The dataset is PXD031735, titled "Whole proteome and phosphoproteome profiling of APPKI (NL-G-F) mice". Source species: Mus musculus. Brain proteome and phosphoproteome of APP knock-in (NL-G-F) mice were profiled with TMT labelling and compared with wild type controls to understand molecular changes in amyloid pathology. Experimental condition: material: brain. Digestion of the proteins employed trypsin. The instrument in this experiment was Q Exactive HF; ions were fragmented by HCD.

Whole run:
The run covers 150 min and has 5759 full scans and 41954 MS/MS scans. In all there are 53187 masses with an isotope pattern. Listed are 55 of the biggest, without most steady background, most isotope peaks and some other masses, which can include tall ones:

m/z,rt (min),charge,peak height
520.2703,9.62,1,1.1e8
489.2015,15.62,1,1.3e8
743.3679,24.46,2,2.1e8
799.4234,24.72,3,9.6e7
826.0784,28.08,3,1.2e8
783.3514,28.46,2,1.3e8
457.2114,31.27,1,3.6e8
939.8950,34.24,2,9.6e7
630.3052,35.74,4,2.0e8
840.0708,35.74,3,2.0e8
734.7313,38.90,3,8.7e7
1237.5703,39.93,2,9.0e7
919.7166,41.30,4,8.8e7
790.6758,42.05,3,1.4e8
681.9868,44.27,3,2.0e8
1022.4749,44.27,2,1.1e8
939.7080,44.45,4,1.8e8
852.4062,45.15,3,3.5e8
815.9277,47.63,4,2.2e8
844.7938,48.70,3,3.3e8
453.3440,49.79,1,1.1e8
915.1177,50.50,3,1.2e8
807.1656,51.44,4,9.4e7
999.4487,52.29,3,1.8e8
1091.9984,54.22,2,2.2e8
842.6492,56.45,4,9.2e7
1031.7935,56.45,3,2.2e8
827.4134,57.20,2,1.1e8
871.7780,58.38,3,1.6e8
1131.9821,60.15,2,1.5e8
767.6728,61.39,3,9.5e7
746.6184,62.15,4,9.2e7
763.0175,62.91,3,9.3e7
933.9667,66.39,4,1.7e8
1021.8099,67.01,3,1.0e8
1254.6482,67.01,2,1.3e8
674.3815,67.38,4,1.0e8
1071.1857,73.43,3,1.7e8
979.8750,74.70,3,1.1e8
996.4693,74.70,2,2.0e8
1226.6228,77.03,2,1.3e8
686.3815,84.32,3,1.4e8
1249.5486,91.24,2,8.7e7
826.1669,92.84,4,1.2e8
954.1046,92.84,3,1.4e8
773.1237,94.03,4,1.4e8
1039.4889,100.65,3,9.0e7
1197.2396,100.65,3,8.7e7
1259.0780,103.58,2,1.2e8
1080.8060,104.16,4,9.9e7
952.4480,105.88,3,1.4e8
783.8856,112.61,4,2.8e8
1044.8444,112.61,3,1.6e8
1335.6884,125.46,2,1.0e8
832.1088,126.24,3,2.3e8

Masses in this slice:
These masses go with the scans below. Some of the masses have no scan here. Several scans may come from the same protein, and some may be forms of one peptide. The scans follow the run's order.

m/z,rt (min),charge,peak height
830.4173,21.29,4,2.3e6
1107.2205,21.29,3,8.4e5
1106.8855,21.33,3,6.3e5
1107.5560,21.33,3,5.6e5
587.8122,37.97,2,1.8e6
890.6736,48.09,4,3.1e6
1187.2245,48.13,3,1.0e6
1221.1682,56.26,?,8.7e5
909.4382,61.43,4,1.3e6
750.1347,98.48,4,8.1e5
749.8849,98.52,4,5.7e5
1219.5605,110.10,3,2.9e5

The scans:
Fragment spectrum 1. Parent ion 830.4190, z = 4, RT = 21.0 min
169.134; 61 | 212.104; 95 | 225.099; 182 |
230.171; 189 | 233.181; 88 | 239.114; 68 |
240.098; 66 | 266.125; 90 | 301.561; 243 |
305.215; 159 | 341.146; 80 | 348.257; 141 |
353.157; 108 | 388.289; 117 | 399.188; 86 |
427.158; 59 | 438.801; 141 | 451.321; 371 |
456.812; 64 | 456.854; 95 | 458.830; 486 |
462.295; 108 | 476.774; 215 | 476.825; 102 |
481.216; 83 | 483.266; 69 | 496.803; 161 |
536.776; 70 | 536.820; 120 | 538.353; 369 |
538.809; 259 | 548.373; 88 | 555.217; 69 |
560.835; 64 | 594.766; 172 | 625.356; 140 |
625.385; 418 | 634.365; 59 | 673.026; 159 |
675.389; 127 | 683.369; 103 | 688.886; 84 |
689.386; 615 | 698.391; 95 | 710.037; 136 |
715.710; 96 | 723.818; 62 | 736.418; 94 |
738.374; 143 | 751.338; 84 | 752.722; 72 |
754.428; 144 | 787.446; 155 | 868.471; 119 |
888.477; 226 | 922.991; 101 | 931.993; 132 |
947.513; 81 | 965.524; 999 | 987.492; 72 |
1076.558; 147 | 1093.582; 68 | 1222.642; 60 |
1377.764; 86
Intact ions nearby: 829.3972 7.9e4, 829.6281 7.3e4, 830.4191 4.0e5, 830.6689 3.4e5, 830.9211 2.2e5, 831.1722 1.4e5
Possible identities:
  (tmtpro)-GK(tmtpro)ES(ph)QEQPVSDSHQQPNESSK(tmtpro) | secure
Annotation:
212.104  internal PN
225.099  internal SH
266.125  internal HQ
305.215  intact tag
341.146  internal PNE
353.157  internal SHQ
399.188  internal PVSD
427.158  internal SDSH
451.321  y(1)
462.295  b(3)^2
481.216  internal SHQQ
483.266  y(6)^2
496.803  b(4)-H3PO4^2
538.353  y(2)
560.835  b(5)-H3PO4^2
625.356  b(6)-H3PO4^2
625.385  y(3)
689.386  b(7)-H3PO4^2
736.418  y(4)-H2O
738.374  b(7)^2
754.428  y(4)
787.446  b(9)-H3PO4^2
868.471  y(5)
888.477  b(11)-H3PO4^2
931.993  b(12)-H3PO4^2
947.513  y(6)-H2O
965.524  y(6)
1076.558  y(7)-NH3
1093.582  y(7)
1377.764  b(7)-H3PO4

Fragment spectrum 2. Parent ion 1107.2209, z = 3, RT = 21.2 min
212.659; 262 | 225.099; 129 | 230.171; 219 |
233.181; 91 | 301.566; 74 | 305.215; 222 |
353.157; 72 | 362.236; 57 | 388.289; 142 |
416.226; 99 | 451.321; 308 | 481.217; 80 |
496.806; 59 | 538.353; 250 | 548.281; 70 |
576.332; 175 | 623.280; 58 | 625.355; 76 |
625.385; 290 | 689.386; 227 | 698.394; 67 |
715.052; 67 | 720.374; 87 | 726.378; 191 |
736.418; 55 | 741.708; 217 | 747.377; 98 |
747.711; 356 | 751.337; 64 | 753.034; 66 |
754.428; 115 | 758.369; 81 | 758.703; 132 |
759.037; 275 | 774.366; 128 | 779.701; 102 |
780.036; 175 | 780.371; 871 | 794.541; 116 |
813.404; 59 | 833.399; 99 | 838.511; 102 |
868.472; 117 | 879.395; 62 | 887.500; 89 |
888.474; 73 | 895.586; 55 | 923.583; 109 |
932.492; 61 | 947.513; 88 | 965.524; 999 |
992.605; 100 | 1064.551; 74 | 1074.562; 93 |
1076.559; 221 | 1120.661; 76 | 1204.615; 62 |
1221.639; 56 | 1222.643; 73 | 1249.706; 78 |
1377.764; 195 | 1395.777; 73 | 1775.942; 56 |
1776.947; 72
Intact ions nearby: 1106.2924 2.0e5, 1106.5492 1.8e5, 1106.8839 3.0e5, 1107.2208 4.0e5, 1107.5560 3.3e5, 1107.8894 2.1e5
Possible identities:
  (tmtpro)-GK(tmtpro)ES(ph)QEQPVSDSHQQPNESSK(tmtpro) as its M+1 isotope | secure
Annotation:
225.099  internal SH
305.215  intact tag
353.157  internal SHQ
362.236  b(1)
451.321  y(1)
481.217  internal SHQQ
496.806  b(4)-H3PO4^2
538.353  y(2)
623.280  internal PVSDSH
625.355  b(6)-H3PO4^2
625.385  y(3)
689.386  b(7)-H3PO4^2
736.418  y(4)-H2O
754.428  y(4)
794.541  b(2)
868.472  y(5)
888.474  b(11)-H3PO4^2
895.586  a(3)
923.583  b(3)
947.513  y(6)-H2O
965.524  y(6)
992.605  b(4)-H3PO4
1064.551  b(14)-H3PO4^2
1076.559  y(7)-NH3
1120.661  b(5)-H3PO4
1204.615  y(8)-NH3
1221.639  y(8)
1222.643  y(8)+i
1249.706  b(6)-H3PO4
1377.764  b(7)-H3PO4
1775.942  b(11)-H3PO4
1776.947  b(11)-H3PO4+i

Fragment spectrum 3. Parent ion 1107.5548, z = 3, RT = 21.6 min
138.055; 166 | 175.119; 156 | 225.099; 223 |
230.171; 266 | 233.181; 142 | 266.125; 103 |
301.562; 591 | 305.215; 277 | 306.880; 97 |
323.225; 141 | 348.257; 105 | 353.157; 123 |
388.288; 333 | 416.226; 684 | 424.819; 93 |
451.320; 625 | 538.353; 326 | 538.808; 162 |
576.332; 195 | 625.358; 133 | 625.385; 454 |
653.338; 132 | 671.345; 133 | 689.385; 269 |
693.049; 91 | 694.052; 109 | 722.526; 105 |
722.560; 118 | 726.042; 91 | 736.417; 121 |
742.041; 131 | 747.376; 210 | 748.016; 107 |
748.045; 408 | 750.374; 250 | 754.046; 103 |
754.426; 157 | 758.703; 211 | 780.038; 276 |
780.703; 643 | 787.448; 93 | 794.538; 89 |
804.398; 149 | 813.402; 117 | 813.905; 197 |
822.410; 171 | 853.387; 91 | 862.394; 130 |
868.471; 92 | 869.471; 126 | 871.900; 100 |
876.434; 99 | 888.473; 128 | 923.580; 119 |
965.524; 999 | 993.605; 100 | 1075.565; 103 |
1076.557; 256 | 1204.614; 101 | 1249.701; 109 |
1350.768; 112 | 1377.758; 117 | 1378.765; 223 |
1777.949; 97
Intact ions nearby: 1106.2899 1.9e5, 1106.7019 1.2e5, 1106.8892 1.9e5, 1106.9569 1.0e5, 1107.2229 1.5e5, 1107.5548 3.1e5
Possible identities:
  (tmtpro)-GK(tmtpro)ES(ph)QEQPVSDSHQQPNESSK(tmtpro) as its M+2 isotope | secure
Annotation:
305.215  intact tag
353.157  internal SHQ
451.320  y(1)
538.353  y(2)
625.358  b(6)-H3PO4^2
625.385  y(3)
671.345  y(9)-NH3^2
689.385  b(7)-H3PO4^2
736.417  y(4)-H2O
754.426  y(4)
787.448  b(9)-H3PO4^2
794.538  b(2)
868.471  y(5)
869.471  y(5)+i
888.473  b(11)-H3PO4^2
923.580  b(3)
965.524  y(6)
1075.565  y(7)-H2O
1076.557  y(7)-NH3
1204.614  y(8)-NH3
1249.701  b(6)-H3PO4
1377.758  b(7)-H3PO4
1378.765  b(7)-H3PO4+i

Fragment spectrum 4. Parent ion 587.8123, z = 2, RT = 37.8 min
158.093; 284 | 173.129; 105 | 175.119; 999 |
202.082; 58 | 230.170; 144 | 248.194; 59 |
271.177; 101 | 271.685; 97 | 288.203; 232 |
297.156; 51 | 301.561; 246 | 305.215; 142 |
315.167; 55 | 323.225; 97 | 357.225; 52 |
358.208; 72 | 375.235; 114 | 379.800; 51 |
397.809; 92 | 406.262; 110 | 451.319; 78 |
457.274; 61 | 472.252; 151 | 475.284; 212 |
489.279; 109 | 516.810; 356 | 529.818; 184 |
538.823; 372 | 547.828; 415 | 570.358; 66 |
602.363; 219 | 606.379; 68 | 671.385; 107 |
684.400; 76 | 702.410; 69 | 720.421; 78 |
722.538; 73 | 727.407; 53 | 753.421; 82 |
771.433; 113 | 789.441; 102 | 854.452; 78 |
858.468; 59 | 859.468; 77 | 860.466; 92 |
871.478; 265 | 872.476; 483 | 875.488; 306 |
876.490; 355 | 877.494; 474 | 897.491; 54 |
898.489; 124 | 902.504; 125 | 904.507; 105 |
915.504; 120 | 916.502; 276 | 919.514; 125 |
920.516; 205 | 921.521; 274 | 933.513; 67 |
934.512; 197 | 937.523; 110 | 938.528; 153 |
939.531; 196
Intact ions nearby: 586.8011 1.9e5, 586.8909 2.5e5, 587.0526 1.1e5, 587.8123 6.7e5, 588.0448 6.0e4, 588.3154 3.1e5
Possible identities:
  (tmtpro)-TS(ph)INSLR | secure
Annotation:
158.093  y(1)-NH3
175.119  y(1)
271.177  y(2)-NH3
288.203  y(2)
297.156  internal INS-H2O
305.215  intact tag
315.167  internal INS
357.225  y(3)-H2O
358.208  y(3)-NH3
375.235  y(3)
406.262  b(1)
472.252  y(4)-NH3
475.284  b(2)-H3PO4
489.279  y(4)
538.823  prec-H3PO4^2
602.363  y(5)
671.385  y(6)-H3PO4
702.410  b(4)-H3PO4
789.441  b(5)-H3PO4

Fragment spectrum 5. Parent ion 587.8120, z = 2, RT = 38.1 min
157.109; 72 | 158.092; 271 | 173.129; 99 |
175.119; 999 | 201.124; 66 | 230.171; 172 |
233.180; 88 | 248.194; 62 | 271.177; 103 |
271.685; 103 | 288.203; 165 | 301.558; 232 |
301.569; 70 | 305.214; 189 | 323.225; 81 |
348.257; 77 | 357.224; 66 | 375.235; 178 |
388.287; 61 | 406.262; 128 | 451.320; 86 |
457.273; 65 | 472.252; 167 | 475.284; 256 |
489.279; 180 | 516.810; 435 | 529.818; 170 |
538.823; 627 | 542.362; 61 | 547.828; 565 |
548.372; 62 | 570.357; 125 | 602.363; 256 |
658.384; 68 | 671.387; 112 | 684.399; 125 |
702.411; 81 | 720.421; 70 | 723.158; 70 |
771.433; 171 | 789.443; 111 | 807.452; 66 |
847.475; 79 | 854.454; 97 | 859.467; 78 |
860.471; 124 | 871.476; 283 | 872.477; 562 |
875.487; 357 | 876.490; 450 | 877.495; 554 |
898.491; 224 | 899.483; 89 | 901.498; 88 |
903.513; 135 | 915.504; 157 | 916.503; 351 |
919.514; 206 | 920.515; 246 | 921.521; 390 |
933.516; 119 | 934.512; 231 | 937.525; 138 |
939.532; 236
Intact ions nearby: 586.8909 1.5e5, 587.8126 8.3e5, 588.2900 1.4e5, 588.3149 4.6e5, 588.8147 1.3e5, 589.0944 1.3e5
Same precursor as scan 4 and at about the same time. Shared peaks include that scan's b(1), y(1), y(2), y(3), y(4) and y(5).
Possible identities:
  (tmtpro)-TS(ph)INSLR | secure
Annotation:
157.109  y(1)-H2O
158.092  y(1)-NH3
175.119  y(1)
271.177  y(2)-NH3
288.203  y(2)
305.214  intact tag
357.224  y(3)-H2O
375.235  y(3)
406.262  b(1)
472.252  y(4)-NH3
475.284  b(2)-H3PO4
489.279  y(4)
538.823  prec-H3PO4^2
602.363  y(5)
671.387  y(6)-H3PO4
702.411  b(4)-H3PO4
789.443  b(5)-H3PO4

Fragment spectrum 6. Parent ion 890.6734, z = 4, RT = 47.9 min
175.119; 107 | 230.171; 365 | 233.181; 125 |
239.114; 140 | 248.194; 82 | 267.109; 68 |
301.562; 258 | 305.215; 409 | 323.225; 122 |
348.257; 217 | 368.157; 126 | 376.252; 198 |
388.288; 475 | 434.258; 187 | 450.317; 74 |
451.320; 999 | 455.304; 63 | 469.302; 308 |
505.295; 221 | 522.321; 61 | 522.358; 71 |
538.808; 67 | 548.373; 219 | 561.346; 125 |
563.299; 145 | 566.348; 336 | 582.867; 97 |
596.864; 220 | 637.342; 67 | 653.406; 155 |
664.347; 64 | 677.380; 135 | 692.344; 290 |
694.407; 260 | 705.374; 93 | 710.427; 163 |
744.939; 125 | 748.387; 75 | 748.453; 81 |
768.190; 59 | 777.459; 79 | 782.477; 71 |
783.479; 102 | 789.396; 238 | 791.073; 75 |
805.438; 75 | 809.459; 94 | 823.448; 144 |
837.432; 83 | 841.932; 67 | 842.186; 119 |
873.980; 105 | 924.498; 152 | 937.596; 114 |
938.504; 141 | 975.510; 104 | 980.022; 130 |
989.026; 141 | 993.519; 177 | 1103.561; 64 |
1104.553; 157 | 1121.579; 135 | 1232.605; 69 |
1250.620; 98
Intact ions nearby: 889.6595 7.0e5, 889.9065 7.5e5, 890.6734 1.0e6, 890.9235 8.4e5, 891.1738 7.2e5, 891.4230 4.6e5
Possible identities:
  (tmtpro)-AEK(tmtpro)PSALNS(ph)EEETHEQS(ph)TEQDK(tmtpro) | probable
Annotation:
239.114  internal TH
267.109  internal HE
305.215  intact tag
348.257  a(1)
368.157  internal ETH
376.252  b(1)
451.320  y(1)
469.302  b(3)^2
505.295  b(2)
561.346  b(5)^2
566.348  y(2)
596.864  b(6)^2
653.406  b(7)^2
677.380  y(3)-NH3
694.407  y(3)
710.427  b(8)^2
744.939  b(9)-H3PO4^2
805.438  y(4)-H2O
809.459  b(10)-H3PO4^2
823.448  y(4)
873.980  b(11)-H3PO4^2
924.498  y(5)
937.596  b(3)
938.504  b(12)-H3PO4^2
989.026  b(13)-H3PO4^2
993.519  y(6)-H3PO4
1121.579  y(7)-H3PO4
1250.620  y(8)-H3PO4

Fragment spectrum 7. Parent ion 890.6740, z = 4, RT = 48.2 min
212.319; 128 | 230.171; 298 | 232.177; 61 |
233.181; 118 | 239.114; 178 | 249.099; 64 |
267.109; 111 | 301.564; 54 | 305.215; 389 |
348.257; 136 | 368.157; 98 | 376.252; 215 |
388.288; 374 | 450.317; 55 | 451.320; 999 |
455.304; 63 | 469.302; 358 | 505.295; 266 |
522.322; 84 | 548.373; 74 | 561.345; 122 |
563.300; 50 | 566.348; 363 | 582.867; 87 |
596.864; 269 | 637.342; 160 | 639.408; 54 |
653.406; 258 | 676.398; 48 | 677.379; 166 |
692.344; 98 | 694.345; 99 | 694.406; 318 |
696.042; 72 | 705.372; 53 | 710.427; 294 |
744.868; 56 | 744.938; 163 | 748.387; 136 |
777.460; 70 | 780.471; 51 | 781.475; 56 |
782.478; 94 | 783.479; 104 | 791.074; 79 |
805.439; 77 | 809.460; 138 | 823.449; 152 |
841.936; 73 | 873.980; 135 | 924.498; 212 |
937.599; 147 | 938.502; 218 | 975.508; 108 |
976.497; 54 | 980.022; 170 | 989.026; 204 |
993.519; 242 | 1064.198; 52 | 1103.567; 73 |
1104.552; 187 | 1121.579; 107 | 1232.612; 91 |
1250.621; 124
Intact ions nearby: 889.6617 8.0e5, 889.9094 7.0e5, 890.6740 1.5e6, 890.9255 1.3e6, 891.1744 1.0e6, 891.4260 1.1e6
Same precursor as scan 6 and at about the same time. Shared peaks include scan 6's b(6)^2, b(7)^2, b(8)^2, y(1), y(2), y(3), y(4) and y(5).
Possible identities:
  (tmtpro)-AEK(tmtpro)PSALNS(ph)EEETHEQS(ph)TEQDK(tmtpro) | probable
Annotation:
239.114  internal TH
249.099  internal HE-H2O
267.109  internal HE
305.215  intact tag
348.257  a(1)
368.157  internal ETH
376.252  b(1)
451.320  y(1)
469.302  b(3)^2
505.295  b(2)
561.345  b(5)^2
566.348  y(2)
596.864  b(6)^2
653.406  b(7)^2
676.398  y(3)-H2O
677.379  y(3)-NH3
694.345  y(9)-H3PO4^2
694.406  y(3)
710.427  b(8)^2
744.868  y(10)-H3PO4^2
744.938  b(9)-H3PO4^2
805.439  y(4)-H2O
809.460  b(10)-H3PO4^2
823.449  y(4)
873.980  b(11)-H3PO4^2
924.498  y(5)
937.599  b(3)
938.502  b(12)-H3PO4^2
989.026  b(13)-H3PO4^2
993.519  y(6)-H3PO4
1121.579  y(7)-H3PO4
1250.621  y(8)-H3PO4

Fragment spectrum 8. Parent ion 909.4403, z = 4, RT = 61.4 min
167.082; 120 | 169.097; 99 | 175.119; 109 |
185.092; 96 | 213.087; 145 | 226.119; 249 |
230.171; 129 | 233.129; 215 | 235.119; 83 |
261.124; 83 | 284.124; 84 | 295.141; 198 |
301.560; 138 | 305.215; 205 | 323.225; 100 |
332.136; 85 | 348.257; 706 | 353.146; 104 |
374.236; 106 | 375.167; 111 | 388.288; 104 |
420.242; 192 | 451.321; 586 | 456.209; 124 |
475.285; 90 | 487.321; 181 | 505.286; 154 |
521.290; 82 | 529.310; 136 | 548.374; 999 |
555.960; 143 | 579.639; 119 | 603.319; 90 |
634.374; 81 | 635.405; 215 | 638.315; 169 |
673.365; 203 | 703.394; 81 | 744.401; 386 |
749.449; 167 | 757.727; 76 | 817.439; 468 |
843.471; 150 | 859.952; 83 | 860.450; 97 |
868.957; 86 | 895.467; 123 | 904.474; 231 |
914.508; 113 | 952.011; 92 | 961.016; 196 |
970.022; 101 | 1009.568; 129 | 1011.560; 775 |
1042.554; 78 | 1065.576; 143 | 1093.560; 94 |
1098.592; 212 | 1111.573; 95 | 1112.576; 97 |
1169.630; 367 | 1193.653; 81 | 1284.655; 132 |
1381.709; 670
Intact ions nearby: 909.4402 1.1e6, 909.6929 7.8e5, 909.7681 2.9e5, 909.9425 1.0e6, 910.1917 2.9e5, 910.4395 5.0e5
Possible identities:
  (tmtpro)-T(ph)SINSLRS(ph)EHTNGAALHPDASPAVAGSPAVSR | outside chance
  (tmtpro)-T(ph)SINS(ph)LRSEHTNGAALHPDASPAVAGSPAVSR | outside chance
  (tmtpro)-T(ph)SINSLRSEHT(ph)NGAALHPDASPAVAGSPAVSR | outside chance
  (tmtpro)-TS(ph)INSLRS(ph)EHTNGAALHPDASPAVAGSPAVSR | outside chance
Annotation, taking the likeliest candidate:
175.119  y(1)
284.124  internal PDA
305.215  intact tag
475.285  b(2)-H3PO4
529.310  y(5)
673.365  y(7)
744.401  y(8)
843.471  y(9)
914.508  y(10)
1011.560  y(11)
1098.592  y(12)
1169.630  y(13)
1284.655  y(14)
1381.709  y(15)

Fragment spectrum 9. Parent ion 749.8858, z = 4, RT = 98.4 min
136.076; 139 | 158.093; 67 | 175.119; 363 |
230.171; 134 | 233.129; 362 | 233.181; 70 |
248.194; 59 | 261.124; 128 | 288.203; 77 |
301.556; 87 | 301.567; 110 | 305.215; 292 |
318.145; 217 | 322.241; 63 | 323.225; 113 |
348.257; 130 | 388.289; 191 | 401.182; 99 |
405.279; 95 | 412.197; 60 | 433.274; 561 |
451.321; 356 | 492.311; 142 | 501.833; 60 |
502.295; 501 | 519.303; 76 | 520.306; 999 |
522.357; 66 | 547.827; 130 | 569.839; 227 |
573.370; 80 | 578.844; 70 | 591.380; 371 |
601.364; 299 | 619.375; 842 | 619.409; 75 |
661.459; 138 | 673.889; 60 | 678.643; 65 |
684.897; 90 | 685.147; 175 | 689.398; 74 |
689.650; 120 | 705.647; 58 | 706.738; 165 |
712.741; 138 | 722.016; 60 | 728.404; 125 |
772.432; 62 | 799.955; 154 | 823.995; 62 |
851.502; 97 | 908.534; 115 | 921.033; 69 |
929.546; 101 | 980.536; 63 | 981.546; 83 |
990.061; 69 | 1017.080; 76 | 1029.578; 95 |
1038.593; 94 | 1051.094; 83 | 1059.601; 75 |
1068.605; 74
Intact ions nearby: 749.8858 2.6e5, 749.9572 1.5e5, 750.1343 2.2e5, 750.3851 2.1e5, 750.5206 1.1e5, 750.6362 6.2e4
Possible identities:
  (tmtpro)-QSVPYGM(ox)AAVIRS(ph)PLRT(ph)SINSLR | outside chance
  (tmtpro)-QSVPY(ph)GM(ox)AAVIRSPLRT(ph)SINSLR | outside chance
  (tmtpro)-QSVPY(ph)GM(ox)AAVIRS(ph)PLRTSINSLR | outside chance
  (tmtpro)-QSVPYGM(ox)AAVIRS(ph)PLRTSINS(ph)LR | outside chance
Annotation, taking the likeliest candidate:
136.076  immonium Y
158.093  y(1)-NH3
175.119  y(1)
233.129  internal PY-CO
261.124  internal PY
288.203  y(2)
305.215  intact tag
318.145  internal PYG
405.279  a(1)
433.274  b(1)
492.311  a(2)
502.295  b(2)-H2O
520.306  b(2)
569.839  y(10)-H3PO4^2
591.380  a(3)
601.364  b(3)-H2O
619.375  b(3)
689.398  y(6)
772.432  y(7)-H3PO4

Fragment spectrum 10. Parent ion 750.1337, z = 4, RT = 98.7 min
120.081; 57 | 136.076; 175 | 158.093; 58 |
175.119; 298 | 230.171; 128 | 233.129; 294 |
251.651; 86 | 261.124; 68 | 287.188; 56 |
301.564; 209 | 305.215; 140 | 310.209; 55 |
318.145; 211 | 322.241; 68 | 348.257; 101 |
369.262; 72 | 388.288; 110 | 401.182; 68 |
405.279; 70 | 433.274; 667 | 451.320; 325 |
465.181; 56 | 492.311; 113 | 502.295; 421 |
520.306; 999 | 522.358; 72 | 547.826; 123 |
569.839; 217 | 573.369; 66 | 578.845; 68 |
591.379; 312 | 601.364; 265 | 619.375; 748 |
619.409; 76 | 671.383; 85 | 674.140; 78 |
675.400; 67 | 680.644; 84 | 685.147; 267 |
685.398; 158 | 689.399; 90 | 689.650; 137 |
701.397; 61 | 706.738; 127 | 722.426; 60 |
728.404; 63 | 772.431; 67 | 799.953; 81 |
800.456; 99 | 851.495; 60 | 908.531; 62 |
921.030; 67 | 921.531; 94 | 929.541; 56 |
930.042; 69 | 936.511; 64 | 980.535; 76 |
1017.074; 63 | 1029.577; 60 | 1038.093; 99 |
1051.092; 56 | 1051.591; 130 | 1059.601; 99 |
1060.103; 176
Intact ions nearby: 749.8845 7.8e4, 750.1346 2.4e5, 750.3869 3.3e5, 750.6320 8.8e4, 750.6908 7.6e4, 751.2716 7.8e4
Possible identities:
  (tmtpro)-QSVPYGM(ox)AAVIRS(ph)PLRT(ph)SINSLR as its M+1 isotope | outside chance
  (tmtpro)-QSVPYGM(ox)AAVIRS(ph)PLRTS(ph)INSLR as its M+1 isotope | outside chance
  (tmtpro)-QSVPYGM(ox)AAVIRS(ph)PLRTSINS(ph)LR as its M+1 isotope | outside chance
Annotation, taking the likeliest candidate:
136.076  immonium Y
158.093  y(1)-NH3
175.119  y(1)
233.129  internal PY-CO
261.124  internal PY
305.215  intact tag
318.145  internal PYG
369.262  internal VIR
405.279  a(1)
433.274  b(1)
465.181  internal PYGM(ox)
492.311  a(2)
502.295  b(2)-H2O
520.306  b(2)
569.839  y(10)-H3PO4^2
591.379  a(3)
601.364  b(3)-H2O
619.375  b(3)
671.383  y(6)-H2O
689.399  y(6)
772.431  y(7)-H3PO4
936.511  b(6)

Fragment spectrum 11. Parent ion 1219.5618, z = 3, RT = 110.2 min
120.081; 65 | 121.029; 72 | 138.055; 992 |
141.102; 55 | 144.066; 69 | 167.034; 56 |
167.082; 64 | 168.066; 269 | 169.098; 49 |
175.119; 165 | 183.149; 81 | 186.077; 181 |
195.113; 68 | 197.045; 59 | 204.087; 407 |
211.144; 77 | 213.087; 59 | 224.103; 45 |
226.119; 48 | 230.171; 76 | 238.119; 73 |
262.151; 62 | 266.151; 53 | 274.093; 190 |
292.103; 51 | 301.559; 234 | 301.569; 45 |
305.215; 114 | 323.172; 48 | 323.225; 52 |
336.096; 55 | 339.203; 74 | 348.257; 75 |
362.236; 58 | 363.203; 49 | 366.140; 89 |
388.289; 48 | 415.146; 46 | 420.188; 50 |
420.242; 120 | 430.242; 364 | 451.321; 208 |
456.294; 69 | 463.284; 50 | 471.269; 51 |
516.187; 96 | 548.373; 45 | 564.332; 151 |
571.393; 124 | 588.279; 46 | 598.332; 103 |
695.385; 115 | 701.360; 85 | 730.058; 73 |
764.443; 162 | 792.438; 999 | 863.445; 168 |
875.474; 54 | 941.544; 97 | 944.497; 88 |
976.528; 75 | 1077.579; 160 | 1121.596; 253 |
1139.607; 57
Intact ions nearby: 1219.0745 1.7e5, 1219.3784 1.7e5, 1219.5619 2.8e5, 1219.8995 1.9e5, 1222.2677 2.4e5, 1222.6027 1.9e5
Possible identities:
  (tmtpro)-GTTPSDLTPDDS(ph)PLQSFPASPTST(ph)PPPAPASR | outside chance
  (tmtpro)-GTTPSDLTPDDSPLQSFPAS(ph)PTST(ph)PPPAPASR | outside chance
  (tmtpro)-GTTPSDLTPDDSPLQSFPASPTS(ph)T(ph)PPPAPASR | outside chance
  (tmtpro)-GTTPSDLTPDDSPLQSFPASPT(ph)ST(ph)PPPAPASR | outside chance
Annotation, taking the likeliest candidate:
120.081  immonium F
175.119  y(1)
262.151  y(2)
266.151  internal PPA
305.215  intact tag
339.203  internal PLQ
362.236  b(1)
363.203  internal PPPA
430.242  y(4)
463.284  b(2)
564.332  b(3)
598.332  y(6)
695.385  y(7)
792.438  y(8)
863.445  b(6)
875.474  y(9)-H3PO4
976.528  b(7)
1077.579  b(8)

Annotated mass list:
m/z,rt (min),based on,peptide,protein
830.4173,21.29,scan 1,(tmtpro)-GK(tmtpro)ES(ph)QEQPVSDSHQQPNESSK(tmtpro),Sparcl1
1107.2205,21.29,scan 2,(tmtpro)-GK(tmtpro)ES(ph)QEQPVSDSHQQPNESSK(tmtpro) as its M+1 isotope,Sparcl1
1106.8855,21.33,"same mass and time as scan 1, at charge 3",(tmtpro)-GK(tmtpro)ES(ph)QEQPVSDSHQQPNESSK(tmtpro),Sparcl1
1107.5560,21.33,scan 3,(tmtpro)-GK(tmtpro)ES(ph)QEQPVSDSHQQPNESSK(tmtpro) as its M+2 isotope,Sparcl1
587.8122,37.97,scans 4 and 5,(tmtpro)-TS(ph)INSLR,Jph3
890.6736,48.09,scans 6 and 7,(tmtpro)-AEK(tmtpro)PSALNS(ph)EEETHEQS(ph)TEQDK(tmtpro),Sparcl1
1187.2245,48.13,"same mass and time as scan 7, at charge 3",(tmtpro)-AEK(tmtpro)PSALNS(ph)EEETHEQS(ph)TEQDK(tmtpro),Sparcl1
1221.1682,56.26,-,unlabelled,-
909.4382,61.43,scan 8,(tmtpro)-T(ph)SINSLRS(ph)EHTNGAALHPDASPAVAGSPAVSR (only a guess),"Jph3, if the peptide is right"
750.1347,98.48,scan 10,(tmtpro)-QSVPYGM(ox)AAVIRS(ph)PLRT(ph)SINSLR as its M+1 isotope (site uncertain),Jph3
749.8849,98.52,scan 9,(tmtpro)-QSVPYGM(ox)AAVIRS(ph)PLRT(ph)SINSLR (only a guess),"Jph3, if the peptide is right"
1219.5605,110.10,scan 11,(tmtpro)-GTTPSDLTPDDS(ph)PLQSFPASPTST(ph)PPPAPASR (only a guess),"Jph3, if the peptide is right"

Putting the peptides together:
- Scans 1, 2, 3, 6 and 7: 2 peptides of SPARC-like protein 1 (Sparcl1, P70663). These scans cover residues 62-83 and 152-172 of its 650 residues.
- Scans 4, 5 and 10: 2 peptides of Junctophilin-3 (Jph3, Q9ET77). These scans cover residues 146-168 of its 744 residues. Scans 8, 9 and 11 may belong here too.